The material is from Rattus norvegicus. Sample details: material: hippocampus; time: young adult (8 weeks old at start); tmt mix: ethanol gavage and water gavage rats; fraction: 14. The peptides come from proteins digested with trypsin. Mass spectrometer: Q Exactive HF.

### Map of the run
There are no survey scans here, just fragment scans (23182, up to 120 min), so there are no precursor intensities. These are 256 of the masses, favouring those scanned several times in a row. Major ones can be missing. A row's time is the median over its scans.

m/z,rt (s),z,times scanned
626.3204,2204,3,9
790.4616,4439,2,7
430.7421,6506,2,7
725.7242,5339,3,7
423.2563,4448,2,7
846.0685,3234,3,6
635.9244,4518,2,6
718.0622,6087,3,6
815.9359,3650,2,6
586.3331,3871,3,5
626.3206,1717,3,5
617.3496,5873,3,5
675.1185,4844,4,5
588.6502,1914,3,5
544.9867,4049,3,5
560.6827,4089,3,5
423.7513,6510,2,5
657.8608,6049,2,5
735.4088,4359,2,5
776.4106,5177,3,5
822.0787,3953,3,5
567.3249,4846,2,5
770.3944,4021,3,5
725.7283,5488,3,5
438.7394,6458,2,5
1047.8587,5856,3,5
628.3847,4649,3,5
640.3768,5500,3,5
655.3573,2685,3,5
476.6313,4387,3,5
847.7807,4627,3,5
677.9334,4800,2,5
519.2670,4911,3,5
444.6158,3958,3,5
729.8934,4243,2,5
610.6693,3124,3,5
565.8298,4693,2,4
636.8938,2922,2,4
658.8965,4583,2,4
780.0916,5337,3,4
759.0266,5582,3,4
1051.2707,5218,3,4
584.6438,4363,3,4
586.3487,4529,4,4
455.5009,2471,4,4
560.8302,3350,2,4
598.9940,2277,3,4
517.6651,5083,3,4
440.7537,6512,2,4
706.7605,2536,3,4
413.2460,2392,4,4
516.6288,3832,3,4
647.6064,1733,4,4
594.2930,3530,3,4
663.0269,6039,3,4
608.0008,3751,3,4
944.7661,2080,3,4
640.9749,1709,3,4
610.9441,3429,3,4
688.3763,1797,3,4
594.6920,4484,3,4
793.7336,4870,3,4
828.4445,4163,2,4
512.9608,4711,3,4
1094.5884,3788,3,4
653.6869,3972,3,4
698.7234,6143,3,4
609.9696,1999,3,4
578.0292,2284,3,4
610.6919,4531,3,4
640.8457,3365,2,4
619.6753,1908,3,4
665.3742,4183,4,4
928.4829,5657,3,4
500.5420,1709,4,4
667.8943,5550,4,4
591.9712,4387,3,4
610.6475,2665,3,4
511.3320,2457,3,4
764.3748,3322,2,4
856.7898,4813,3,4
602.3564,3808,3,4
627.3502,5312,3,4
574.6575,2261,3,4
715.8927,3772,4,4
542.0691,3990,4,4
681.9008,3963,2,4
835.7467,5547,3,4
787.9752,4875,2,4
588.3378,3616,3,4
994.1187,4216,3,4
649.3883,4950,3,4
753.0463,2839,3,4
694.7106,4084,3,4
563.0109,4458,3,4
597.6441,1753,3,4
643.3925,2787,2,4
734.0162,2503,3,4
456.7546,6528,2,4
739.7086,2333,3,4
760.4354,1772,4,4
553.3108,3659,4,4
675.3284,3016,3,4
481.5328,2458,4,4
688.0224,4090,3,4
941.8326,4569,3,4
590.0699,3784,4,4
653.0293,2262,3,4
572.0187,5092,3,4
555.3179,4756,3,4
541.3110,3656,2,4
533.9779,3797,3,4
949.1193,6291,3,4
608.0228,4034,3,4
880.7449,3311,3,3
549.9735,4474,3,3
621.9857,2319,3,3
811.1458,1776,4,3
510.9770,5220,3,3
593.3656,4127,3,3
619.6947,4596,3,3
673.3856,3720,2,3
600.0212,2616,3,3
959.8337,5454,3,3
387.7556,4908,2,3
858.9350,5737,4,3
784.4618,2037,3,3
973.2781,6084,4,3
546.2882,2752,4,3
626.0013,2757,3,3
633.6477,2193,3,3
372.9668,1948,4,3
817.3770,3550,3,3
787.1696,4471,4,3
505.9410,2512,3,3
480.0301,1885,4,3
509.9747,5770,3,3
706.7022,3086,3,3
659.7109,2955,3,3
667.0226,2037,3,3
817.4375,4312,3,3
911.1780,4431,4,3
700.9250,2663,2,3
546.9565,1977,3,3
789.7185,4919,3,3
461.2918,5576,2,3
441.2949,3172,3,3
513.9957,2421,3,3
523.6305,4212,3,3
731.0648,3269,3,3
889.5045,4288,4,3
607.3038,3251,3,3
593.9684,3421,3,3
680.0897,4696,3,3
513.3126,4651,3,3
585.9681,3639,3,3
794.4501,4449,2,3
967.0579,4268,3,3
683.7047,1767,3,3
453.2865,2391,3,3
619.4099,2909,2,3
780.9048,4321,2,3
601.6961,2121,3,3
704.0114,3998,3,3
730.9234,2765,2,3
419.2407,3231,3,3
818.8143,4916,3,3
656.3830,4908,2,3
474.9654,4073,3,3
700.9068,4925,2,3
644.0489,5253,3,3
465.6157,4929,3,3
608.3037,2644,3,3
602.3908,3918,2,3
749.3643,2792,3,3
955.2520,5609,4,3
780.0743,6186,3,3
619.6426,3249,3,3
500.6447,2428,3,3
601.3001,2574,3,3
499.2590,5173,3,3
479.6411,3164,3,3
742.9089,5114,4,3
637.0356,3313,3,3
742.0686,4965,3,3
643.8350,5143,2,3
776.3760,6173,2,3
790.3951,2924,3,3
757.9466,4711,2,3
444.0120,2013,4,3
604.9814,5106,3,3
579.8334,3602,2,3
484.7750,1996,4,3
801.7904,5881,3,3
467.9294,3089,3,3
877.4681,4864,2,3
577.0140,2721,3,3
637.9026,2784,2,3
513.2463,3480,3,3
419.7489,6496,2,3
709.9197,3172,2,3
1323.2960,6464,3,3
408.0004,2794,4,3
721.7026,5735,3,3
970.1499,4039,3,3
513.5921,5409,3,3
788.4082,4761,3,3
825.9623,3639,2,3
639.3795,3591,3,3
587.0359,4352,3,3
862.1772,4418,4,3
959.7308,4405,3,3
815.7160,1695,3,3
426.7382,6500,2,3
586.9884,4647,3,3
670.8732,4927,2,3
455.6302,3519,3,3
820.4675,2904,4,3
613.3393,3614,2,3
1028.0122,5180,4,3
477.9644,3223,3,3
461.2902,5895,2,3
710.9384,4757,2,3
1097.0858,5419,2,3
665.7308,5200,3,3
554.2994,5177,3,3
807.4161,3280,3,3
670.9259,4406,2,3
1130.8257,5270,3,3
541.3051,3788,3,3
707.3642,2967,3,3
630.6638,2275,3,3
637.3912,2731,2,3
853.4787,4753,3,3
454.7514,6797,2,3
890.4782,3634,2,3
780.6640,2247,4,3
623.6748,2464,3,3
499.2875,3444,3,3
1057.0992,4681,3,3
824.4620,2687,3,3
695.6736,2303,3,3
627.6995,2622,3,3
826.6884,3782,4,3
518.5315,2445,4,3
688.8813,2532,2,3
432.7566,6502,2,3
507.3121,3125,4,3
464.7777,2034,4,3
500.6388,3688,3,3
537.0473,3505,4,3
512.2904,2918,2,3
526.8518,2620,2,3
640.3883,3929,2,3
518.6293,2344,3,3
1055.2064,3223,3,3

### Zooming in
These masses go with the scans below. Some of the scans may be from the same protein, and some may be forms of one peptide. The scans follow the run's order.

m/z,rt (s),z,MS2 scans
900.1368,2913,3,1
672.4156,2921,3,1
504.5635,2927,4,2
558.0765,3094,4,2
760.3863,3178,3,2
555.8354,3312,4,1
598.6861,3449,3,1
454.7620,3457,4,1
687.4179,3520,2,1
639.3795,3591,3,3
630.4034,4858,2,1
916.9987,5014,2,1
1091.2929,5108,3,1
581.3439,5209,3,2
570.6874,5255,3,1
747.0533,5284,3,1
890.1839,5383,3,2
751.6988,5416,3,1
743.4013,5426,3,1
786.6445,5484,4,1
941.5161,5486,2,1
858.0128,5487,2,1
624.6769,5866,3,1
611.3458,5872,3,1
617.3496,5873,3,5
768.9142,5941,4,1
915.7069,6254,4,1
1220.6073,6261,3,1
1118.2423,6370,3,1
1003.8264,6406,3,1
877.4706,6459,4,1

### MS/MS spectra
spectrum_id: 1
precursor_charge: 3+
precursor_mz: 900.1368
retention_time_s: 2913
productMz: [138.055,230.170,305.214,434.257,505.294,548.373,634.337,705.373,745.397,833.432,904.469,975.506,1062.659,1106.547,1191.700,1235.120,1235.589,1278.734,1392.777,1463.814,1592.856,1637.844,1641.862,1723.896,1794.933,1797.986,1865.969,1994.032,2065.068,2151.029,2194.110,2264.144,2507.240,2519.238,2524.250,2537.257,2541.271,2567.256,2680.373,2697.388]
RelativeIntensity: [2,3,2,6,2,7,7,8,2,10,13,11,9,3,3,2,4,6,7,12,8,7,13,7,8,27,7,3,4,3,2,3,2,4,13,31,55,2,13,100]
What each peak is: 548.37 -> y2 +PK(tmtpro), 1062.66 -> y7, 1191.70 -> y8 +E, 1278.73 -> y9 +S, 1392.78 -> y10 +N, 1463.81 -> y11 +A, 1592.86 -> y12 +E, 1723.90 -> y13 +M, 1794.93 -> y14 +A, 1865.97 -> y15 +A, 1994.03 -> y16 +Q, 2065.07 -> y17 +A, 2194.11 -> y18 +E, 434.26 -> b1 +(tmtpro)-E, 505.29 -> b2 +A, 634.34 -> b3 +E, 705.37 -> b4 +A, 833.43 -> b5 +Q, 904.47 -> b6 +A, 975.51 -> b7 +A, 1106.55 -> b8 +M, 1235.59 -> b9 +E, 2151.03 -> b18, 305.21 -> intact tag
Potential peptides:
1. (tmtpro)-EAEAQAAMEANSEGSLTRPK(tmtpro) (prob. 0.99)

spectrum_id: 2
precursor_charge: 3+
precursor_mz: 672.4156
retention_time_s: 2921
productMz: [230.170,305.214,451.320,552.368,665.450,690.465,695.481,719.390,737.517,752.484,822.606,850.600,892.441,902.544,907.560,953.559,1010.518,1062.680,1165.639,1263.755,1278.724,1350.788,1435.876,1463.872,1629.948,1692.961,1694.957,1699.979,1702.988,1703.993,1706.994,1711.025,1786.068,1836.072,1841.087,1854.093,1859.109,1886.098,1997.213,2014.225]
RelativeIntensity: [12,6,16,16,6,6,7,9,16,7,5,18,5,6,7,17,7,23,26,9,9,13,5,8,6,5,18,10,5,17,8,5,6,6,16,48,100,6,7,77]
What each peak is: 451.32 -> y1 +K(tmtpro), 552.37 -> y2 +T, 665.45 -> y3 +L, 752.48 -> y4 +S, 953.56 -> y6 +SN, 1165.64 -> y8 +PD, 1278.72 -> y9 +L, 737.52 -> b1 +(tmtpro)-K(tmtpro), 850.60 -> b2 +L, 1062.68 -> b4 +PD, 1263.76 -> b6 +SN, 1350.79 -> b7 +S, 1463.87 -> b8 +L, 822.61 -> a2, 1435.88 -> a8, 305.21 -> intact tag
Potential peptides:
1. (tmtpro)-K(tmtpro)LPDSNSLTK(tmtpro) (prob. 0.99)

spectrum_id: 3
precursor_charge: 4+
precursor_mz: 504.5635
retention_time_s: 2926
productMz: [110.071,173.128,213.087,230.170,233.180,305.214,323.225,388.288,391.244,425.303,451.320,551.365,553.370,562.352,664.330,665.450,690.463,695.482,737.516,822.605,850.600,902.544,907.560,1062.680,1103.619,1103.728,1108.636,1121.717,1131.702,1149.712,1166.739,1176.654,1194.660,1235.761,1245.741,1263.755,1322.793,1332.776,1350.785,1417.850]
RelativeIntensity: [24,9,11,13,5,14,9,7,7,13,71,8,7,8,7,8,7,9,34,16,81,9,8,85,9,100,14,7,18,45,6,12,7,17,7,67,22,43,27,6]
Same neutral mass as scan 2, in a different charge state and at about the same time. Recurring here: scan 2's b1, b2, b4, b6, b7, y1 and y3.
What each peak is: 451.32 -> y1 +K(tmtpro), 665.45 -> y3 +LT, 737.52 -> b1 +(tmtpro)-K(tmtpro), 850.60 -> b2 +L, 1062.68 -> b4 +PD, 1149.71 -> b5 +S, 1263.76 -> b6 +N, 1350.79 -> b7 +S, 1131.70 -> b5-H2O, 1245.74 -> b6-H2O, 1332.78 -> b7-H2O, 822.61 -> a2, 1121.72 -> a5, 1235.76 -> a6, 1322.79 -> a7, 213.09 -> int PD, 305.21 -> intact tag
Potential peptides:
1. (tmtpro)-K(tmtpro)LPDSNSLTK(tmtpro) (prob. 0.99)

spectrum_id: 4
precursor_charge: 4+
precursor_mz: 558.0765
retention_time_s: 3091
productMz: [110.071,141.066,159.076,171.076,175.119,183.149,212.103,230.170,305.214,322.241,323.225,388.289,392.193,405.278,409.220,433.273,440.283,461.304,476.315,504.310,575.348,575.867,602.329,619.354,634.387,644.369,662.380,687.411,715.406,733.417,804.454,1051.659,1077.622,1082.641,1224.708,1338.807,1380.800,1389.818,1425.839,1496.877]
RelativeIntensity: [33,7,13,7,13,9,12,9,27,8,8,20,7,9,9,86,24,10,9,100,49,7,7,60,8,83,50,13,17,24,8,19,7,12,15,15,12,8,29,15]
What each peak is: 175.12 -> y1 +R, 409.22 -> y3 +FS, 619.35 -> y5 +PI, 1051.66 -> y6 +K(tmtpro), 575.87 -> y7(2+) +V, 1338.81 -> y9 +TS, 1425.84 -> y10 +S, 1496.88 -> y11 +A, 433.27 -> b1 +(tmtpro)-Q, 504.31 -> b2 +A, 575.35 -> b3 +A, 662.38 -> b4 +S, 733.42 -> b5 +A, 804.45 -> b6 +A, 392.19 -> y3-NH3, 602.33 -> y5-NH3, 644.37 -> b4-H2O, 715.41 -> b5-H2O, 405.28 -> a1, 476.32 -> a2, 634.39 -> a4, 141.07 -> int AS-H2O, 159.08 -> int AS, 305.21 -> intact tag
Potential peptides:
1. (tmtpro)-QAASAASTSVK(tmtpro)PIFSR (prob. 0.99)

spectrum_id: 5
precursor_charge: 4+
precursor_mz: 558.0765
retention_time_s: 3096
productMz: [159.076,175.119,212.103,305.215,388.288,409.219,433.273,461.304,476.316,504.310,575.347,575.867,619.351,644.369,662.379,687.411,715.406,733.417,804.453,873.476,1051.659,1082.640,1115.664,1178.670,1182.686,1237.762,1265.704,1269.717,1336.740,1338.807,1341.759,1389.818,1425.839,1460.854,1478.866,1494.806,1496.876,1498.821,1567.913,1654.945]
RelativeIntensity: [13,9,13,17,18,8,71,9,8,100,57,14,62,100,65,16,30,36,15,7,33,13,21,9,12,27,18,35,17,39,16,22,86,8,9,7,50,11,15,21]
The same precursor as scan 4 and at about the same time. Shared peaks include that scan's y1, y3, y5, y6, y7(2+), y9, y10 and y11.
What each peak is: 175.12 -> y1 +R, 409.22 -> y3 +FS, 619.35 -> y5 +PI, 1051.66 -> y6 +K(tmtpro), 575.87 -> y7(2+) +V, 1237.76 -> y8 +S, 1338.81 -> y9 +T, 1425.84 -> y10 +S, 1496.88 -> y11 +A, 1567.91 -> y12 +A, 1654.95 -> y13 +S, 433.27 -> b1 +(tmtpro)-Q, 504.31 -> b2 +A, 575.35 -> b3 +A, 662.38 -> b4 +S, 733.42 -> b5 +A, 804.45 -> b6 +A, 1478.87 -> y11-H2O, 644.37 -> b4-H2O, 715.41 -> b5-H2O, 873.48 -> b7-H2O, 476.32 -> a2, 159.08 -> int AS, 305.22 -> intact tag
Potential peptides:
1. (tmtpro)-QAASAASTSVK(tmtpro)PIFSR (prob. 0.99)

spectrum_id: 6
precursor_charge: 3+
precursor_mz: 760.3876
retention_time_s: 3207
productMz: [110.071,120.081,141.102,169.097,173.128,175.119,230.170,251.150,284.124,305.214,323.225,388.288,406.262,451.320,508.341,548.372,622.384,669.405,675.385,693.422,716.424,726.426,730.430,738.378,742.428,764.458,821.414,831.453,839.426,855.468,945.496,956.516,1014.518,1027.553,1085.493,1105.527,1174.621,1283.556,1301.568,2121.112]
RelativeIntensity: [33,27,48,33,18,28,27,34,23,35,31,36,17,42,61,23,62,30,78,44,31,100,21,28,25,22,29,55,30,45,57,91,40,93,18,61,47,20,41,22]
What each peak is: 451.32 -> y1 +K(tmtpro), 508.34 -> y2 +G, 622.38 -> y3 +N, 693.42 -> y4 +A, 764.46 -> y5 +A, 251.15 -> b2 +LH, 738.38 -> b7, 839.43 -> b8 +T, 1085.49 -> b10 +MD, 1301.57 -> b12 +TD, 821.41 -> b8-H2O, 1283.56 -> b12-H2O, 110.07 -> H immonium, 305.21 -> intact tag
Potential peptides:
1. LHTTGDLTMDTDLTAANGK(tmtpro) (prob. 0.99)

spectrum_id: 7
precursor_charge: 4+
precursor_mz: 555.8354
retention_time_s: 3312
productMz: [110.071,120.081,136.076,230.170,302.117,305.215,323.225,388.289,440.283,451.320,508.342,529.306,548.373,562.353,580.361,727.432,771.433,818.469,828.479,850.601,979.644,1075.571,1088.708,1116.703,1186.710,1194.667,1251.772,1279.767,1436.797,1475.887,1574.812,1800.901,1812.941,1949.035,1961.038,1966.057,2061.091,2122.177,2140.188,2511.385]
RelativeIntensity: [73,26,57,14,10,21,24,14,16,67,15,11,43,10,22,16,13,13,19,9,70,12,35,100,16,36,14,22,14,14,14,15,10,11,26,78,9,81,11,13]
What each peak is: 451.32 -> y1 +K(tmtpro), 580.36 -> y2 +E, 727.43 -> y3 +F, 828.48 -> y4 +T, 850.60 -> b2 +(tmtpro)-LK(tmtpro), 979.64 -> b3 +E, 1116.70 -> b4 +H, 1279.77 -> b5 +Y, 562.35 -> y2-H2O, 1475.89 -> b7-H2O, 1088.71 -> a4, 1251.77 -> a5, 110.07 -> H immonium, 120.08 -> F immonium, 136.08 -> Y immonium, 305.22 -> intact tag
Potential peptides:
1. (tmtpro)-LK(tmtpro)EHYLTFEK(tmtpro) (prob. 0.99)

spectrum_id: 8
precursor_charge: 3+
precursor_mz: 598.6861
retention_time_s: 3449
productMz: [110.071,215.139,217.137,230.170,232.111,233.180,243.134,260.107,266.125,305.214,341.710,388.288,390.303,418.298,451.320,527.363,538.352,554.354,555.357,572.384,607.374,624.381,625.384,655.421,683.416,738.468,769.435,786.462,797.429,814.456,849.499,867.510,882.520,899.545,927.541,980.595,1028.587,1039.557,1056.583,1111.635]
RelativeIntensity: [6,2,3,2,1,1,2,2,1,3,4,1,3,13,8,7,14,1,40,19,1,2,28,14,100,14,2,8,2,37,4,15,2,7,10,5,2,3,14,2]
What each peak is: 451.32 -> y1 +K(tmtpro), 538.35 -> y2 +S, 625.38 -> y3 +S, 738.47 -> y4 +L, 867.51 -> y5 +E, 980.60 -> y6 +I, 1111.64 -> y7 +M, 418.30 -> b1 +(tmtpro)-L, 555.36 -> b2 +H, 683.42 -> b3 +Q, 814.46 -> b4 +M, 927.54 -> b5 +I, 1056.58 -> b6 +E, 607.37 -> y3-H2O, 849.50 -> y5-H2O, 797.43 -> b4-NH3, 1039.56 -> b6-NH3, 390.30 -> a1, 527.36 -> a2, 655.42 -> a3, 786.46 -> a4, 899.55 -> a5, 1028.59 -> a6, 215.14 -> int IE-CO, 232.11 -> int QM-CO, 243.13 -> int IE, 260.11 -> int QM, 266.13 -> int HQ, 110.07 -> H immonium, 305.21 -> intact tag
Potential peptides:
1. (tmtpro)-LHQMIELSSK(tmtpro) (prob. 0.99)

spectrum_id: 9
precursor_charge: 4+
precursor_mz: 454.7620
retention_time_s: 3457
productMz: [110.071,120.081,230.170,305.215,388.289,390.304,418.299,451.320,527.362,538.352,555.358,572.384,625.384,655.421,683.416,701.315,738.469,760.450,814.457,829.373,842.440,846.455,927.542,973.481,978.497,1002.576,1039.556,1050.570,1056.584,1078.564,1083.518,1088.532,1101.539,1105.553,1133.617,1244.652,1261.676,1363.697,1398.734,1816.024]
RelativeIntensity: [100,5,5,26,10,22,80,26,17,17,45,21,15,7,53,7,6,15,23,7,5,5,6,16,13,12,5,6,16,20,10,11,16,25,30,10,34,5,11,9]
Relative to scan 8, this peptide measures about 21.98 Da heavier. Shared peaks include that scan's b2, b3, b4, b5, y1, y2, y3 and y4. Moved by the same mass: scan 8's b6 to 1078.56, y6 to 1002.58, y7 to 1133.62.
What each peak is: 451.32 -> y1 +K(tmtpro), 538.35 -> y2 +S, 625.38 -> y3 +S, 738.47 -> y4 +L, 1002.58 -> y6 +IE(na), 1133.62 -> y7 +M, 1261.68 -> y8 +Q, 1398.73 -> y9 +H, 418.30 -> b1 +(tmtpro)-L, 555.36 -> b2 +H, 683.42 -> b3 +Q, 814.46 -> b4 +M, 927.54 -> b5 +I, 1078.56 -> b6 +E(na), 1244.65 -> y8-NH3, 390.30 -> a1, 527.36 -> a2, 655.42 -> a3, 1050.57 -> a6, 1816.02 -> precursor, 110.07 -> H immonium, 305.22 -> intact tag
Potential peptides:
1. (tmtpro)-LHQMIELSSK(tmtpro) + a sodium ion in place of a proton (+21.982 Da) (site open) (prob. 0.90)

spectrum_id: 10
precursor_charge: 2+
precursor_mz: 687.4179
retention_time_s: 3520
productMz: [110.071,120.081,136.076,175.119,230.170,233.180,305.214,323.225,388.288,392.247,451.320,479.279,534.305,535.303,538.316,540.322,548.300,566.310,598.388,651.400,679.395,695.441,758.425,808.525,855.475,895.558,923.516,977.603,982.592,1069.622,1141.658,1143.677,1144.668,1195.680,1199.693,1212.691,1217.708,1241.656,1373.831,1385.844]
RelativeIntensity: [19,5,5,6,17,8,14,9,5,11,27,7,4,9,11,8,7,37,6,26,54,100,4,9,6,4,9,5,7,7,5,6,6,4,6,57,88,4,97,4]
What each peak is: 451.32 -> y1 +K(tmtpro), 598.39 -> y2 +F, 695.44 -> y3 +P, 808.53 -> y4 +L, 895.56 -> y5 +S, 982.59 -> y6 +S, 392.25 -> b1 +(tmtpro)-S, 479.28 -> b2 +S, 566.31 -> b3 +S, 679.40 -> b4 +L, 923.52 -> b6 +PF, 548.30 -> b3-H2O, 538.32 -> a3, 651.40 -> a4, 1373.83 -> precursor, 120.08 -> F immonium, 305.21 -> intact tag
Potential peptides:
1. (tmtpro)-SSSLPFK(tmtpro) (prob. 0.99)

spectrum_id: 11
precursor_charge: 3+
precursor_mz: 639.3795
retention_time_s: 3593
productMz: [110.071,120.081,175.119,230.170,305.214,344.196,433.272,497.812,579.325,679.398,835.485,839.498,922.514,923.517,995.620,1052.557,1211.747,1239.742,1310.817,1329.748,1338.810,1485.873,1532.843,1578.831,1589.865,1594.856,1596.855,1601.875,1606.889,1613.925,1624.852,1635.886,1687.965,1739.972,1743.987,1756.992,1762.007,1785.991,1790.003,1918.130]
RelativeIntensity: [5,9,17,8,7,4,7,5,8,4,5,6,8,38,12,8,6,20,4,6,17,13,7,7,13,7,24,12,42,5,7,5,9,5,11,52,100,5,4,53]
What each peak is: 175.12 -> y1 +R, 579.33 -> y5, 922.51 -> y8 +PFV, 433.27 -> b1 +(tmtpro)-Q, 497.81 -> b3(2+) +K(tmtpro)E, 344.20 -> y3-NH3, 120.08 -> F immonium, 305.21 -> intact tag
Potential peptides:
1. (tmtpro)-QK(tmtpro)EPFVFASVR (prob. 0.90)

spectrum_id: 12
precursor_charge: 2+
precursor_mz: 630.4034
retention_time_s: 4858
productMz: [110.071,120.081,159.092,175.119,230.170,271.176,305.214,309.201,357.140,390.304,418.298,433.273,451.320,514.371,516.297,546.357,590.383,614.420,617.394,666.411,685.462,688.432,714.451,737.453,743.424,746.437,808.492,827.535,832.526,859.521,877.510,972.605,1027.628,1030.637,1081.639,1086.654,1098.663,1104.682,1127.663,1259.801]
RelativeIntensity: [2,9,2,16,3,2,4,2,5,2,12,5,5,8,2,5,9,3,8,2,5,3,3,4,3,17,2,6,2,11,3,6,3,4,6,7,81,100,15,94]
What each peak is: 175.12 -> y1 +R, 514.37 -> y4 +ILL, 714.45 -> y6 +AE, 827.54 -> y7 +L, 433.27 -> b1 +(tmtpro)-Q, 546.36 -> b2 +L, 617.39 -> b3 +A, 746.44 -> b4 +E, 859.52 -> b5 +I, 972.61 -> b6 +L, 271.18 -> y2-NH3, 1259.80 -> precursor, 305.21 -> intact tag
Potential peptides:
1. (tmtpro)-QLAEILLR (prob. 0.99)

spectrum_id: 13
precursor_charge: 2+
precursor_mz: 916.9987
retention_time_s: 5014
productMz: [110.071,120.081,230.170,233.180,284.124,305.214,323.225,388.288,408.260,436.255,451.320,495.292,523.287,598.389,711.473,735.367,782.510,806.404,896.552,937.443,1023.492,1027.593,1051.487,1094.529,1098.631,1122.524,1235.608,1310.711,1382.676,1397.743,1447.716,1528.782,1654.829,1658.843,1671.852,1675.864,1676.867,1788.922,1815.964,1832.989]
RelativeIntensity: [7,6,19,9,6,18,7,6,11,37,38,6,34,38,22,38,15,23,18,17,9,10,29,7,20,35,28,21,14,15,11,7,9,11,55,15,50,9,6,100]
What each peak is: 451.32 -> y1 +K(tmtpro), 598.39 -> y2 +F, 711.47 -> y3 +L, 782.51 -> y4 +A, 896.55 -> y5 +N, 1027.59 -> y6 +M, 1098.63 -> y7 +A, 1310.71 -> y9 +PD, 1397.74 -> y10 +S, 436.26 -> b1 +(tmtpro)-M, 523.29 -> b2 +S, 735.37 -> b4 +PD, 806.40 -> b5 +A, 937.44 -> b6 +M, 1051.49 -> b7 +N, 1122.52 -> b8 +A, 1235.61 -> b9 +L, 1382.68 -> b10 +F, 408.26 -> a1, 495.29 -> a2, 1023.49 -> a7, 1094.53 -> a8, 1832.99 -> precursor, 284.12 -> int PDA, 120.08 -> F immonium, 305.21 -> intact tag
Potential peptides:
1. (tmtpro)-MSPDAMNALFK(tmtpro) (prob. 0.99)

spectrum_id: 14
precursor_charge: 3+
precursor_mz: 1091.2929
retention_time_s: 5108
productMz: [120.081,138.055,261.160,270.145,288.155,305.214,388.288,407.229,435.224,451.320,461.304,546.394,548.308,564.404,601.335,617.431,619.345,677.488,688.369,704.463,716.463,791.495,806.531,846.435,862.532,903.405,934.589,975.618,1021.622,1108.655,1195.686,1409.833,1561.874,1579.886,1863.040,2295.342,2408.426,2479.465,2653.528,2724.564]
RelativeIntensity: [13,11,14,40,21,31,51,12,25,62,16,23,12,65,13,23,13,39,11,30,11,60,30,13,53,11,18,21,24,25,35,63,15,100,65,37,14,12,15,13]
What each peak is: 451.32 -> y1 +K(tmtpro), 564.40 -> y2 +L, 677.49 -> y3 +I, 806.53 -> y4 +E, 934.59 -> y5 +Q, 1021.62 -> y6 +S, 1108.66 -> y7 +S, 1195.69 -> y8 +S, 1579.89 -> y12, 1863.04 -> y15 +PSV, 2295.34 -> y16 +K(tmtpro), 2408.43 -> y17 +L, 2479.47 -> y18 +A, 2653.53 -> y20 +SS, 2724.56 -> y21 +A, 288.16 -> b3 +SSL, 435.22 -> b4 +F, 548.31 -> b5 +L, 619.35 -> b6 +A, 1409.83 -> b11, 546.39 -> y2-H2O, 1561.87 -> y12-H2O, 270.15 -> b3-H2O, 601.34 -> b6-H2O, 688.37 -> b7-H2O, 846.44 -> b9-H2O, 407.23 -> a4, 261.16 -> int LF, 617.43 -> int ALK(tmtpro), 704.46 -> int SALK(tmtpro), 716.46 -> int K(tmtpro)PSV, 120.08 -> F immonium, 305.21 -> intact tag
Potential peptides:
1. SSLFLASSALK(tmtpro)PSVPSSLSSSQEILK(tmtpro) (prob. 0.99)

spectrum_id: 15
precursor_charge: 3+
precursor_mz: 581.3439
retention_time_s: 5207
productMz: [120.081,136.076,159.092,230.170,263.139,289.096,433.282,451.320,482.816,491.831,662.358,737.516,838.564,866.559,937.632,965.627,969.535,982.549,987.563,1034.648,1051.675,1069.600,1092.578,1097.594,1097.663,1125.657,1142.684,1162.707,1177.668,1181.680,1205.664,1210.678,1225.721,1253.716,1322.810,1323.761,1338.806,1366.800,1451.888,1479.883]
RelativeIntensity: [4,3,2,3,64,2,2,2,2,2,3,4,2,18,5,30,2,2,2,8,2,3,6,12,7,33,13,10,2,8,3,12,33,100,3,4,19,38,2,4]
What each peak is: 263.14 -> y2 +PF, 737.52 -> b1 +(tmtpro)-K(tmtpro), 866.56 -> b2 +E, 965.63 -> b3 +V, 1125.66 -> b4 +C(cam), 1253.72 -> b5 +Q, 1366.80 -> b6 +L, 1479.88 -> b7 +L, 838.56 -> a2, 937.63 -> a3, 1097.66 -> a4, 1225.72 -> a5, 1338.81 -> a6, 1451.89 -> a7, 289.10 -> int C(cam)Q, 120.08 -> F immonium
Potential peptides:
1. (tmtpro)-K(tmtpro)EVC(cam)QLLPF (prob. 0.99)

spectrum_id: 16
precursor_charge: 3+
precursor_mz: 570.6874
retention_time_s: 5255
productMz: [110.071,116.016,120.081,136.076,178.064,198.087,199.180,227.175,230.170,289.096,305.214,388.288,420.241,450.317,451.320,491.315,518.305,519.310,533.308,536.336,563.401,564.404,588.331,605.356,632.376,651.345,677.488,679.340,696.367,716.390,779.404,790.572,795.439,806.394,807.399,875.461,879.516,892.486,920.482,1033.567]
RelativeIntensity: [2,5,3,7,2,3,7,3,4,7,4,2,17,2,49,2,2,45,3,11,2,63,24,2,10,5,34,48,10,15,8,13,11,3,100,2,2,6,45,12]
What each peak is: 451.32 -> y1 +K(tmtpro), 564.40 -> y2 +L, 677.49 -> y3 +I, 790.57 -> y4 +L, 420.24 -> b1 +(tmtpro)-D, 519.31 -> b2 +V, 679.34 -> b3 +C(cam), 807.40 -> b4 +Q, 920.48 -> b5 +L, 1033.57 -> b6 +L, 491.32 -> a2, 651.35 -> a3, 779.40 -> a4, 892.49 -> a5, 199.18 -> int LL-CO, 227.18 -> int LL, 289.10 -> int C(cam)Q, 305.21 -> intact tag
Potential peptides:
1. (tmtpro)-DVC(cam)QLLILK(tmtpro) (prob. 0.99)

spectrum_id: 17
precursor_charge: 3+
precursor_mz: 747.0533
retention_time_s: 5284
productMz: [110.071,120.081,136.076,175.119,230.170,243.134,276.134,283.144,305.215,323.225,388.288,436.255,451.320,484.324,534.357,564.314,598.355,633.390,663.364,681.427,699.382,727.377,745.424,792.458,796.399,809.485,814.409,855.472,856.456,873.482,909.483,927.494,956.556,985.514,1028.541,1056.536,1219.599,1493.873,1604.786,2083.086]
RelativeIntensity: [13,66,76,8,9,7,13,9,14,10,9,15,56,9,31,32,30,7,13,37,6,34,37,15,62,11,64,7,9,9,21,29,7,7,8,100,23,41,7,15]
What each peak is: 451.32 -> y1 +K(tmtpro), 598.36 -> y2 +M(ox), 745.42 -> y3 +F, 873.48 -> y4 +Q, 436.26 -> b1 +(tmtpro)-M, 564.31 -> b2 +Q, 727.38 -> b3 +Y, 814.41 -> b4 +S, 927.49 -> b5 +L, 1056.54 -> b6 +E, 1219.60 -> b7 +Y, 534.36 -> y2-CH4SO, 681.43 -> y3-CH4SO, 809.49 -> y4-CH4SO, 855.47 -> y4-H2O, 856.46 -> y4-NH3, 956.56 -> y5-CH4SO, 796.40 -> b4-H2O, 909.48 -> b5-H2O, 699.38 -> a3, 1028.54 -> a6, 243.13 -> int LE, 276.13 -> int FQ, 120.08 -> F immonium, 136.08 -> Y immonium, 305.22 -> intact tag
Potential peptides:
1. (tmtpro)-MQYSLEYFQFM(ox)K(tmtpro) (prob. 0.99)

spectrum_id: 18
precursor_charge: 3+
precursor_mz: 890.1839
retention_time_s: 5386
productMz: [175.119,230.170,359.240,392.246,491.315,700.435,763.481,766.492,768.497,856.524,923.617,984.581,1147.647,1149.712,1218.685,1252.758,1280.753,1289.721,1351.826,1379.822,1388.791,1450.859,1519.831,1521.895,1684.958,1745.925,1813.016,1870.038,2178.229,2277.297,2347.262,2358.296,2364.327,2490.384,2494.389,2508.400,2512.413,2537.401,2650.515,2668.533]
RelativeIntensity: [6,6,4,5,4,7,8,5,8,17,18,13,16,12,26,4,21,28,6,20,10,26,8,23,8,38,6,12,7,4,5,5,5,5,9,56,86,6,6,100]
What each peak is: 175.12 -> y1 +R, 359.24 -> y3 +LA, 700.44 -> y6 +LVE, 856.52 -> y8 +GV, 984.58 -> y9 +Q, 1147.65 -> y10 +Y, 1218.69 -> y11 +A, 1289.72 -> y12 +A, 1388.79 -> y13 +V, 1519.83 -> y14 +M, 1745.93 -> y16 +PE, 2178.23 -> y17 +K(tmtpro), 2277.30 -> y18 +V, 392.25 -> b1 +(tmtpro)-S, 491.32 -> b2 +V, 923.62 -> b3 +K(tmtpro), 1149.71 -> b5 +PE, 1280.75 -> b6 +M, 1379.82 -> b7 +V, 1450.86 -> b8 +A, 1521.90 -> b9 +A, 1684.96 -> b10 +Y, 1813.02 -> b11 +Q, 1870.04 -> b12 +G, 1252.76 -> a6, 1351.83 -> a7, 2668.53 -> precursor
Potential peptides:
1. (tmtpro)-SVK(tmtpro)PEMVAAYQGVLVELAR (prob. 0.99)

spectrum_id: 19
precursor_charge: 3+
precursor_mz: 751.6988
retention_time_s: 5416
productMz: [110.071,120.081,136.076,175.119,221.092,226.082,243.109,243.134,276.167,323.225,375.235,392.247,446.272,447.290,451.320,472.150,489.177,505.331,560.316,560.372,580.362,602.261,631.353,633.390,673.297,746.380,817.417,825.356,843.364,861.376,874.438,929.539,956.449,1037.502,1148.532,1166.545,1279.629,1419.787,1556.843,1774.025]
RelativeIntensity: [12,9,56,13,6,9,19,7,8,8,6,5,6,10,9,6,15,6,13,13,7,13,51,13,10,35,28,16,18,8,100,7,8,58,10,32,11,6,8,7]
What each peak is: 175.12 -> y1 +R, 276.17 -> y2 +T, 375.24 -> y3 +V, 446.27 -> y4 +A, 560.32 -> y5 +N, 631.35 -> y6 +A, 746.38 -> y7 +D, 817.42 -> y8 +A, 874.44 -> y9 +G, 1037.50 -> y10 +Y, 1166.55 -> y11 +E, 1279.63 -> y12 +L, 243.11 -> b2 +NQ, 489.18 -> b4 +MD, 602.26 -> b5 +I, 673.30 -> b6 +A, 861.38 -> b8 +TS, 1148.53 -> y11-H2O, 226.08 -> b2-NH3, 472.15 -> b4-NH3, 843.36 -> b8-H2O, 956.45 -> b9-H2O, 221.09 -> int YG, 243.13 -> int LE, 136.08 -> Y immonium
Potential peptides:
1. NQMDIATSLLEYGADANAVTR (prob. 0.99)

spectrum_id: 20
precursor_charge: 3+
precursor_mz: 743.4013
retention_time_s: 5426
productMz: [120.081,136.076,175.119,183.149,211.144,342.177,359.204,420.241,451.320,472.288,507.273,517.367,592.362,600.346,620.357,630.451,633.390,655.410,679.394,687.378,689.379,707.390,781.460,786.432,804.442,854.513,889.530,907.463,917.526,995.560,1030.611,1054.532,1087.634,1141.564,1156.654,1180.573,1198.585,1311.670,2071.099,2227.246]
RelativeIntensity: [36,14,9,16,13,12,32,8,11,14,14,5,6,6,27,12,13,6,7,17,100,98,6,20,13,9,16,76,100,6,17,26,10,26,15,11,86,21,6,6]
What each peak is: 175.12 -> y1 +R, 359.20 -> y3 +PS, 472.29 -> y4 +L, 600.35 -> y5 +Q, 687.38 -> y6 +S, 907.46 -> y8 +YG, 1054.53 -> y9 +F, 1141.56 -> y10 +S, 1198.59 -> y11 +G, 1311.67 -> y12 +I, 420.24 -> b1 +(tmtpro)-D, 507.27 -> b2 +S, 620.36 -> b3 +L, 707.39 -> b4 +S, 804.44 -> b5 +P, 917.53 -> b6 +L, 1030.61 -> b7 +I, 1087.63 -> b8 +G, 342.18 -> y3-NH3, 1180.57 -> y11-H2O, 689.38 -> b4-H2O, 786.43 -> b5-H2O, 1156.65 -> b9-H2O, 592.36 -> a3, 679.39 -> a4, 889.53 -> a6, 183.15 -> int PL-CO, 211.14 -> int PL, 120.08 -> F immonium, 136.08 -> Y immonium
Potential peptides:
1. (tmtpro)-DSLSPLIGSFYGSQLPSR (prob. 0.99)

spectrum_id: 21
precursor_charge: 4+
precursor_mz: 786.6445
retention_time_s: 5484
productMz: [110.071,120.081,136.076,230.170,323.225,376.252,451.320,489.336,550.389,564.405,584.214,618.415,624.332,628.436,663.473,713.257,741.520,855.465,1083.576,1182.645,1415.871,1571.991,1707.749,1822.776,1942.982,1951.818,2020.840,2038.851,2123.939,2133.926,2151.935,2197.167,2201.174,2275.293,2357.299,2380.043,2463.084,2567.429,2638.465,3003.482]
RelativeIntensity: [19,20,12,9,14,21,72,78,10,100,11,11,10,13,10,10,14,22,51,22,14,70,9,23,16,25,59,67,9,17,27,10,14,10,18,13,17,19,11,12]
What each peak is: 451.32 -> y1 +K(tmtpro), 564.41 -> y2 +I, 663.47 -> y3 +V, 1942.98 -> y14, 376.25 -> b1 +(tmtpro)-A, 489.34 -> b2 +I, 1707.75 -> b13, 1822.78 -> b14 +D, 1951.82 -> b15 +E, 2038.85 -> b16 +S, 2151.94 -> b17 +I, 2380.04 -> b19 +LD, 2020.84 -> b16-H2O, 2133.93 -> b17-H2O, 2463.08 -> b20-H2O, 2123.94 -> a17, 584.21 -> int PPGC(cam)GD
Potential peptides:
1. (tmtpro)-AIPPGC(cam)GDEPEEEDESILDTVIK(tmtpro) with a sodium ion in place of a proton (+21.982 Da) (unlocalised) (prob. 0.90)

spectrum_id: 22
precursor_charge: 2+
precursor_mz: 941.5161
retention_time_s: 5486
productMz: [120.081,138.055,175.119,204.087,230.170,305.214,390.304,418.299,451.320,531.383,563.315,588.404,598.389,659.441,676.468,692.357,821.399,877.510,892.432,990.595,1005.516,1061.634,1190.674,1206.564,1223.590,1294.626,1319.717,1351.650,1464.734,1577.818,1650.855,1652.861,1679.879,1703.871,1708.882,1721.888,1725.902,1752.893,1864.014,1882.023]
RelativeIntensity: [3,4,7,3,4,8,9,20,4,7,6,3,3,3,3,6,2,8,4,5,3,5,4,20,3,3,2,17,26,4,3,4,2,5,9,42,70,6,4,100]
What each peak is: 175.12 -> y1 +R, 563.32 -> y5, 692.36 -> y6 +E, 821.40 -> y7 +E, 892.43 -> y8 +A, 1005.52 -> y9 +L, 1223.59 -> y10 +W(diox), 1294.63 -> y11 +A, 1351.65 -> y12 +G, 1464.73 -> y13 +L, 418.30 -> b1 +(tmtpro)-I, 531.38 -> b2 +L, 588.40 -> b3 +G, 659.44 -> b4 +A, 877.51 -> b5 +W(diox), 990.60 -> b6 +L, 1061.63 -> b7 +A, 1190.67 -> b8 +E, 1319.72 -> b9 +E, 1206.56 -> y10-NH3, 390.30 -> a1, 1882.02 -> precursor, 305.21 -> intact tag
Potential peptides:
1. (tmtpro)-ILGAW(diox)LAEETSSLR (prob. 0.90)

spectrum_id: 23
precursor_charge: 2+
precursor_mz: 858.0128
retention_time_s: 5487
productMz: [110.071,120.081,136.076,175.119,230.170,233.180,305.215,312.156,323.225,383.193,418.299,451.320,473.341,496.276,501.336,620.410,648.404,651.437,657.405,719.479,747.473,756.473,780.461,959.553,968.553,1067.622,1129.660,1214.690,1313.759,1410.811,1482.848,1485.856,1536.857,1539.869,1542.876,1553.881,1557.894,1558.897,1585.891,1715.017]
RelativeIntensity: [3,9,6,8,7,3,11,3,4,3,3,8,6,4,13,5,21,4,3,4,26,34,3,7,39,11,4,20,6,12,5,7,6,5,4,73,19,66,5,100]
What each peak is: 175.12 -> y1 +R, 657.41 -> y6, 756.47 -> y7 +V, 968.55 -> y9 +PD, 1067.62 -> y10 +V, 1214.69 -> y11 +F, 1313.76 -> y12 +V, 501.34 -> b2 +(tmtpro)-PV, 648.40 -> b3 +F, 747.47 -> b4 +V, 959.55 -> b6 +PD, 1129.66 -> b8 +VA, 473.34 -> a2, 620.41 -> a3, 719.48 -> a4, 1715.02 -> precursor, 312.16 -> int VPD, 383.19 -> int PDVA, 496.28 -> int PDVAL, 120.08 -> F immonium, 305.22 -> intact tag
Potential peptides:
1. (tmtpro)-PVFVPDVALIANR (prob. 0.99)

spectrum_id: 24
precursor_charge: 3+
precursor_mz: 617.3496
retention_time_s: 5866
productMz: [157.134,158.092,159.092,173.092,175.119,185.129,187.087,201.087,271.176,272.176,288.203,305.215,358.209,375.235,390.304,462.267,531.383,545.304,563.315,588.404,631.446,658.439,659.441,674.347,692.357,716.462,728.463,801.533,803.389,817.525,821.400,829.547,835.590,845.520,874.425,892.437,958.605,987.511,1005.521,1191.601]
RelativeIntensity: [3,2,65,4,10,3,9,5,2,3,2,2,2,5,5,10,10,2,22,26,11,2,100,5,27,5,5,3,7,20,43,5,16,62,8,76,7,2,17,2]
Against scan 22, this peptide measures about 31.99 Da lighter. Recurring here: scan 22's b3, b4, y1, y5, y6, y7, y8 and y9. Shifted by that mass: that scan's b5 to 845.52, b6 to 958.61, y10 to 1191.60.
What each peak is: 175.12 -> y1 +R, 288.20 -> y2 +L, 375.24 -> y3 +S, 462.27 -> y4 +S, 563.32 -> y5 +T, 692.36 -> y6 +E, 821.40 -> y7 +E, 892.44 -> y8 +A, 1005.52 -> y9 +L, 1191.60 -> y10 +W, 531.38 -> b2 +(tmtpro)-IL, 588.40 -> b3 +G, 659.44 -> b4 +A, 845.52 -> b5 +W, 958.61 -> b6 +L, 158.09 -> y1-NH3, 271.18 -> y2-NH3, 358.21 -> y3-NH3, 545.30 -> y5-H2O, 674.35 -> y6-H2O, 803.39 -> y7-H2O, 874.43 -> y8-H2O, 987.51 -> y9-H2O, 390.30 -> a1, 631.45 -> a4, 817.53 -> a5, 157.13 -> int LA-CO, 173.09 -> int AE-CO, 185.13 -> int LA, 201.09 -> int AE, 159.09 -> W immonium, 305.22 -> intact tag
Potential peptides:
1. (tmtpro)-ILGAWLAEETSSLR (prob. 0.99)

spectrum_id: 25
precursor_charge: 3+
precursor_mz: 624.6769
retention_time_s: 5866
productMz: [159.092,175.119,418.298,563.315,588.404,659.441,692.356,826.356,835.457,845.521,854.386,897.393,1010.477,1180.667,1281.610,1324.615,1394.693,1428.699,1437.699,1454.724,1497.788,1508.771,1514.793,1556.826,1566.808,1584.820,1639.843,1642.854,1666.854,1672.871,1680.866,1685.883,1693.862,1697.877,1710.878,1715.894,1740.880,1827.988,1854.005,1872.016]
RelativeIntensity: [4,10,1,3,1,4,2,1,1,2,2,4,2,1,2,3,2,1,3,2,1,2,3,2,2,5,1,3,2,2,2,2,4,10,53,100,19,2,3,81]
Against scan 24, the neutral mass is about 21.98 Da heavier. Recurring here: that scan's b3, b4, b5, y1, y5 and y6.
What each peak is: 175.12 -> y1 +R, 563.32 -> y5, 692.36 -> y6 +E, 1454.72 -> y13, 418.30 -> b1 +(tmtpro)-I, 588.40 -> b3 +LG, 659.44 -> b4 +A, 845.52 -> b5 +W, 1180.67 -> b8 +LAE(na), 1497.79 -> b11 +ETS, 1584.82 -> b12 +S, 826.36 -> y7-NH3, 897.39 -> y8-NH3, 1010.48 -> y9-NH3, 1324.62 -> y12-NH3, 1437.70 -> y13-NH3, 1566.81 -> b12-H2O, 1556.83 -> a12, 1872.02 -> precursor, 159.09 -> W immonium
Potential peptides:
1. (tmtpro)-ILGAWLAEETSSLR with a sodium ion in place of a proton (+21.982 Da) (unlocalised) (prob. 0.90)

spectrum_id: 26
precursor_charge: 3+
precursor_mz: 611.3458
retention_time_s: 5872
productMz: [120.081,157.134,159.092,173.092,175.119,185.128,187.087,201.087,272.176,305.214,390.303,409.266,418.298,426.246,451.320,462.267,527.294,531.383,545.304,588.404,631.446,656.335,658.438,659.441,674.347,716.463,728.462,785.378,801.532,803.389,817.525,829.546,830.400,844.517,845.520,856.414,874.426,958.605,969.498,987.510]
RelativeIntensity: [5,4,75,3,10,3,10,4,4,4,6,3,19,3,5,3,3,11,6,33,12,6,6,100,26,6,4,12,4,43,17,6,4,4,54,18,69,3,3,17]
Against scan 24, the neutral mass is about 18.01 Da lighter. The peaks in common include scan 24's b2, b3, b4, b5, b6, y1 and y4. Shifted by that mass: that scan's y5 to 545.30, y6 to 674.35, y7 to 803.39, y8 to 874.43, y9 to 987.51.
What each peak is: 175.12 -> y1 +R, 462.27 -> y4 +SSL, 545.30 -> y5 +T(-h2o), 674.35 -> y6 +E, 803.39 -> y7 +E, 874.43 -> y8 +A, 987.51 -> y9 +L, 418.30 -> b1 +(tmtpro)-I, 531.38 -> b2 +L, 588.40 -> b3 +G, 659.44 -> b4 +A, 845.52 -> b5 +W, 958.61 -> b6 +L, 527.29 -> y5-H2O, 656.34 -> y6-H2O, 785.38 -> y7-H2O, 856.41 -> y8-H2O, 969.50 -> y9-H2O, 390.30 -> a1, 631.45 -> a4, 817.53 -> a5, 157.13 -> int LA-CO, 173.09 -> int AE-CO, 185.13 -> int LA, 201.09 -> int AE, 159.09 -> W immonium, 305.21 -> intact tag
Potential peptides:
1. (tmtpro)-ILGAWLAEET(-h2o)SSLR (prob. 0.65)
2. (tmtpro)-ILGAWLAEETSS(-h2o)LR (prob. 0.10)
3. (tmtpro)-ILGAWLAEETS(-h2o)SLR (prob. 0.10)
These differ only in where the modification sits.

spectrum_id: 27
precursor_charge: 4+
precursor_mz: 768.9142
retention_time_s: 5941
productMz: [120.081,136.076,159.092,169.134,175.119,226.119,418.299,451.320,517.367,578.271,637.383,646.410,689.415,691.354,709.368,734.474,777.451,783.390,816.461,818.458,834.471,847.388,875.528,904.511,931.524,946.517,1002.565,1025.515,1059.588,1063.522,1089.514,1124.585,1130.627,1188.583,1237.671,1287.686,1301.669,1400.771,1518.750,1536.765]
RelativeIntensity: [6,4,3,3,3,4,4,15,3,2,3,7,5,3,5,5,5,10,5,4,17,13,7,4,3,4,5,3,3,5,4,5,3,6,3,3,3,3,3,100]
What each peak is: 175.12 -> y1 +R, 847.39 -> y7, 1089.51 -> y9 +EI, 1188.58 -> y10 +V, 1301.67 -> y11 +I, 418.30 -> b1 +(tmtpro)-L, 517.37 -> b2 +V, 646.41 -> b3 +E, 777.45 -> b4 +M, 834.47 -> b5 +G, 931.52 -> b6 +P, 1002.57 -> b7 +A, 1059.59 -> b8 +G, 1130.63 -> b9 +A, 783.39 -> y7-CH4SO, 1025.52 -> y9-CH4SO, 1124.59 -> y10-CH4SO, 1237.67 -> y11-CH4SO, 816.46 -> b5-H2O, 226.12 -> int GPA, 120.08 -> F immonium
Potential peptides:
1. (tmtpro)-LVEMGPAGAQFLGPVIVEIPHFGSM(ox)R (prob. 0.99)

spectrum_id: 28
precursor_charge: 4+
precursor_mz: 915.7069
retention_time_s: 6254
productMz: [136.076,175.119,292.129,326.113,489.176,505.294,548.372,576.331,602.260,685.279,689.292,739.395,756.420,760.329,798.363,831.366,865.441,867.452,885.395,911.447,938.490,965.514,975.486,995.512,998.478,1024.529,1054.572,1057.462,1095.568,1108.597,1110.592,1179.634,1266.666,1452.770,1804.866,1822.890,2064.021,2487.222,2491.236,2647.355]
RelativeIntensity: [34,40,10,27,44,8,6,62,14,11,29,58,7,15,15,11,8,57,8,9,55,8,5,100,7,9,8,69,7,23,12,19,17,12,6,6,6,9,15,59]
What each peak is: 175.12 -> y1 +R, 326.11 -> y2 +C(triox), 489.18 -> y3 +Y, 602.26 -> y4 +I, 689.29 -> y5 +S, 760.33 -> y6 +A, 831.37 -> y7 +A, 1057.46 -> y9 +PE, 505.29 -> b2 +(tmtpro)-EA, 576.33 -> b3 +A, 739.40 -> b4 +Y, 867.45 -> b5 +Q, 938.49 -> b6 +A, 995.51 -> b7 +G, 1108.60 -> b8 +L, 1179.63 -> b9 +A, 1266.67 -> b10 +S, 1822.89 -> b15, 2064.02 -> b17 +QL, 975.49 -> y17-NH3(2+), 1804.87 -> b15-H2O, 911.45 -> precursor-NH3(4+), 292.13 -> int YQ, 685.28 -> int PENSEQ, 136.08 -> Y immonium
Potential peptides:
1. (tmtpro)-EAAYQAGLASPENSEQLIIALEPEAASIYC(triox)R (prob. 0.90)

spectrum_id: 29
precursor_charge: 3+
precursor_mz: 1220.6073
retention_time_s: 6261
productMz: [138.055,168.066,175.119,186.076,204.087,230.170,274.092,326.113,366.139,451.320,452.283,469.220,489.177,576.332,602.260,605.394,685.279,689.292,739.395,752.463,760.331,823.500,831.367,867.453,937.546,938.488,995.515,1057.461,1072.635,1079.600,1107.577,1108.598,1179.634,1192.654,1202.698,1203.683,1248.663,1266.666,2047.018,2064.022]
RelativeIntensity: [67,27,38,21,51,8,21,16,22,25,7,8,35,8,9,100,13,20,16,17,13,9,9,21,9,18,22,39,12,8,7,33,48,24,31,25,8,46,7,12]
Same neutral mass as scan 28, at another charge and at about the same time. The peaks in common include scan 28's y1, y2, y3, y4, y5, y6, y7 and y9.
What each peak is: 175.12 -> y1 +R, 326.11 -> y2 +C(triox), 489.18 -> y3 +Y, 602.26 -> y4 +I, 689.29 -> y5 +S, 760.33 -> y6 +A, 831.37 -> y7 +A, 1057.46 -> y9 +PE, 576.33 -> b3 +(tmtpro)-EAA, 739.40 -> b4 +Y, 867.45 -> b5 +Q, 938.49 -> b6 +A, 995.52 -> b7 +G, 1108.60 -> b8 +L, 1179.63 -> b9 +A, 1266.67 -> b10 +S, 2064.02 -> b17, 1248.66 -> b10-H2O, 685.28 -> int PENSEQ
Potential peptides:
1. (tmtpro)-EAAYQAGLASPENSEQLIIALEPEAASIYC(triox)R (prob. 0.90)

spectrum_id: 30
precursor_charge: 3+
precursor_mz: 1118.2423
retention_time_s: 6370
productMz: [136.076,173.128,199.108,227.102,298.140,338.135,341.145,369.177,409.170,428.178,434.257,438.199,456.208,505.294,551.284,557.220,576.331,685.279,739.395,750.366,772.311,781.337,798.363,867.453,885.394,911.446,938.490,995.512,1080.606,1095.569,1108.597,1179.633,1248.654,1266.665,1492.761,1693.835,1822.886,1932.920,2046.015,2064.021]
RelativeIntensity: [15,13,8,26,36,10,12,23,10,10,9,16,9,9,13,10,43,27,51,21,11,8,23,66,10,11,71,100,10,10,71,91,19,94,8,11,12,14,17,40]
Against scan 28, the neutral mass is about 307.09 Da lighter. Shared peaks include scan 28's b5, b6, b7, b8, b9, b10, b15 and b17. Moved by the same mass: scan 28's y9 to 750.37 (y7 here).
What each peak is: 750.37 -> y7, 434.26 -> b1 +(tmtpro)-E, 505.29 -> b2 +A, 576.33 -> b3 +A, 739.40 -> b4 +Y, 867.45 -> b5 +Q, 938.49 -> b6 +A, 995.51 -> b7 +G, 1108.60 -> b8 +L, 1179.63 -> b9 +A, 1266.67 -> b10 +S, 1492.76 -> b12 +PE, 1693.84 -> b14 +NS, 1822.89 -> b15 +E, 2064.02 -> b17 +QL, 1248.65 -> b10-H2O, 1932.92 -> b16-H2O, 2046.02 -> b17-H2O, 1080.61 -> a8, 199.11 -> int PE-CO, 227.10 -> int PE, 298.14 -> int PEA, 341.15 -> int PEN, 369.18 -> int PEAA, 428.18 -> int SPEN, 456.21 -> int PEAAS, 557.22 -> int PENSE, 685.28 -> int PENSEQ, 136.08 -> Y immonium
Potential peptides:
1. (tmtpro)-EAAYQAGLASPENSEQLIIALEPEAASIY (prob. 0.99)

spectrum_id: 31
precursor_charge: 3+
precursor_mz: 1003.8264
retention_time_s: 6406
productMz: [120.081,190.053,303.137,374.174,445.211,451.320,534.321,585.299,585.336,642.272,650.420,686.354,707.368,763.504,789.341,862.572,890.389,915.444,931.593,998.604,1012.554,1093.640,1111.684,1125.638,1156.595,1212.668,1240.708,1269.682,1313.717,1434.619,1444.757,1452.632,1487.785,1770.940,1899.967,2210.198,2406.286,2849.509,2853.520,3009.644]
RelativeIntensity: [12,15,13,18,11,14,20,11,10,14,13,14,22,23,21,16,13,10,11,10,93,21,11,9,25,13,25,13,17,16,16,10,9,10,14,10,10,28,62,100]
What each peak is: 1012.55 -> y9, 1125.64 -> y10 +L, 1212.67 -> y11 +S, 1313.72 -> y12 +T, 1444.76 -> y13 +M, 642.27 -> b3 +(tmtpro)-DAC(triox), 789.34 -> b4 +F, 890.39 -> b5 +T, 1452.63 -> b10, 1434.62 -> b10-H2O, 120.08 -> F immonium
Potential peptides:
1. (tmtpro)-DAC(triox)FTSLM(ox)NTLMTSLPSLVQQQGR (prob. 0.40)
2. none of these (prob. 0.60)

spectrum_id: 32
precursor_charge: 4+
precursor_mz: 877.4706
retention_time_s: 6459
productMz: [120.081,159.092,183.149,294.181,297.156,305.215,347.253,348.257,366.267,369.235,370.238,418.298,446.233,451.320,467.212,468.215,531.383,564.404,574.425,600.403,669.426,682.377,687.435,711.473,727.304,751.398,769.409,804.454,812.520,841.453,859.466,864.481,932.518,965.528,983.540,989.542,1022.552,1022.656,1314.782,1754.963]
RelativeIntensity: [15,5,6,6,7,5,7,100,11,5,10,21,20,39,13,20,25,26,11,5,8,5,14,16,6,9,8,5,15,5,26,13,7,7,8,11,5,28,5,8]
What each peak is: 451.32 -> y1 +K(tmtpro), 564.40 -> y2 +I, 711.47 -> y3 +F, 812.52 -> y4 +T, 1022.66 -> y6 +PL, 418.30 -> b1 +(tmtpro)-L, 531.38 -> b2 +L, 682.38 -> b3 +C(triox), 769.41 -> b4 +S, 983.54 -> b6 +IT, 751.40 -> b4-H2O, 864.48 -> b5-H2O, 965.53 -> b6-H2O, 1022.55 -> b7-H2O, 297.16 -> int PAQ, 727.30 -> int PAQWED, 120.08 -> F immonium, 159.09 -> W immonium, 305.22 -> intact tag
Potential peptides:
1. (tmtpro)-LLC(triox)SITGGTSPAQWEDITGTTPLTFIK(tmtpro) (prob. 0.40)
2. none of these (prob. 0.60)

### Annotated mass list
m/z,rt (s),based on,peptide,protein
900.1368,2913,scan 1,(tmtpro)-EAEAQAAMEANSEGSLTRPK(tmtpro),Cplx1
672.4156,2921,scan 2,(tmtpro)-K(tmtpro)LPDSNSLTK(tmtpro),Ank3
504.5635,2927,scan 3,(tmtpro)-K(tmtpro)LPDSNSLTK(tmtpro),Ank3
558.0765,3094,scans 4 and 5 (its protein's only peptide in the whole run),(tmtpro)-QAASAASTSVK(tmtpro)PIFSR,Ndufa6 (rests on one peptide)
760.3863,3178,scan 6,LHTTGDLTMDTDLTAANGK(tmtpro),Hspa12a
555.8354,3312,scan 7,(tmtpro)-LK(tmtpro)EHYLTFEK(tmtpro),Psd2
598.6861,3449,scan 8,(tmtpro)-LHQMIELSSK(tmtpro),Hspa12a
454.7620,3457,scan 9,"(tmtpro)-LHQMIELSSK(tmtpro) plus a sodium ion in place of a proton (+21.982 Da), site not determined",Hspa12a
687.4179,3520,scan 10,(tmtpro)-SSSLPFK(tmtpro),Ank3
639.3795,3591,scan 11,(tmtpro)-QK(tmtpro)EPFVFASVR,Ncdn
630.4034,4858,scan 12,(tmtpro)-QLAEILLR,Ttc7b
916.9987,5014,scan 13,(tmtpro)-MSPDAMNALFK(tmtpro),Hspa12a
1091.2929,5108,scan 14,SSLFLASSALK(tmtpro)PSVPSSLSSSQEILK(tmtpro),Ank3
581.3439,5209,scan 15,(tmtpro)-K(tmtpro)EVC(cam)QLLPF,Ncdn
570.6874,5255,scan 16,(tmtpro)-DVC(cam)QLLILK(tmtpro),Grb14
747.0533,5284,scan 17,(tmtpro)-MQYSLEYFQFM(ox)K(tmtpro),Usp9x
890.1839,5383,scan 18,(tmtpro)-SVK(tmtpro)PEMVAAYQGVLVELAR,Ncdn
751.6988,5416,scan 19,NQMDIATSLLEYGADANAVTR,Ank3
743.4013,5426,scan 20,(tmtpro)-DSLSPLIGSFYGSQLPSR,Csmd2
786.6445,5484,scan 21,(tmtpro)-AIPPGC(cam)GDEPEEEDESILDTVIK(tmtpro) with a sodium ion in place of a proton (+21.982 Da) (unlocalised),Cplx1
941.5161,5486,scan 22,(tmtpro)-ILGAW(diox)LAEETSSLR,Ncdn
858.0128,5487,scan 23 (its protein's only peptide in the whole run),(tmtpro)-PVFVPDVALIANR,Pomgnt2 (rests on one peptide)
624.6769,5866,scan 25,"(tmtpro)-ILGAWLAEETSSLR and a sodium ion in place of a proton (+21.982 Da), position not fixed by the fragments",Ncdn
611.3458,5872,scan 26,(tmtpro)-ILGAWLAEET(-h2o)SSLR (site uncertain),Ncdn
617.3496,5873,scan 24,(tmtpro)-ILGAWLAEETSSLR,Ncdn
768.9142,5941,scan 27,(tmtpro)-LVEMGPAGAQFLGPVIVEIPHFGSM(ox)R,Ank3
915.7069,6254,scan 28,(tmtpro)-EAAYQAGLASPENSEQLIIALEPEAASIYC(triox)R,Hspa12a
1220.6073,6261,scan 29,(tmtpro)-EAAYQAGLASPENSEQLIIALEPEAASIYC(triox)R,Hspa12a
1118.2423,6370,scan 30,(tmtpro)-EAAYQAGLASPENSEQLIIALEPEAASIY,Hspa12a
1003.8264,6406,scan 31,(tmtpro)-DAC(triox)FTSLM(ox)NTLMTSLPSLVQQQGR (only a guess),"Ncdn, if the peptide is right"
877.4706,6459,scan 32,(tmtpro)-LLC(triox)SITGGTSPAQWEDITGTTPLTFIK(tmtpro) (only a guess),"Ank3, if the peptide is right"

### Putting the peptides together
- Scans 1 and 21: 2 peptides of Complexin-1 (Cplx1, P63041). These scans cover residues 79-98 and 100-122 of its 134 residues.
- Scans 2, 3, 10, 14, 19 and 27: 5 peptides of Ankyrin-3 (Ank3, O70511). These scans cover residues 650-670, 1054-1079, 1654-1660, 1838-1847 and 1878-1903 of its 2622 residues. Scan 32 may belong here too.
- Scans 6, 8, 9, 13, 28, 29 and 30: 5 peptides of Heat shock 70 kDa protein 12A (Hspa12a, A0A8I6A691). These scans cover residues 159-177, 233-263, 267-276 and 459-469 of its 691 residues.
- Scans 11, 15, 18, 22, 24, 25 and 26: 4 peptides of Neurochondrin (Ncdn, O35095). These scans cover residues 387-420 and 678-696 of its 729 residues. Scan 31 may belong here too.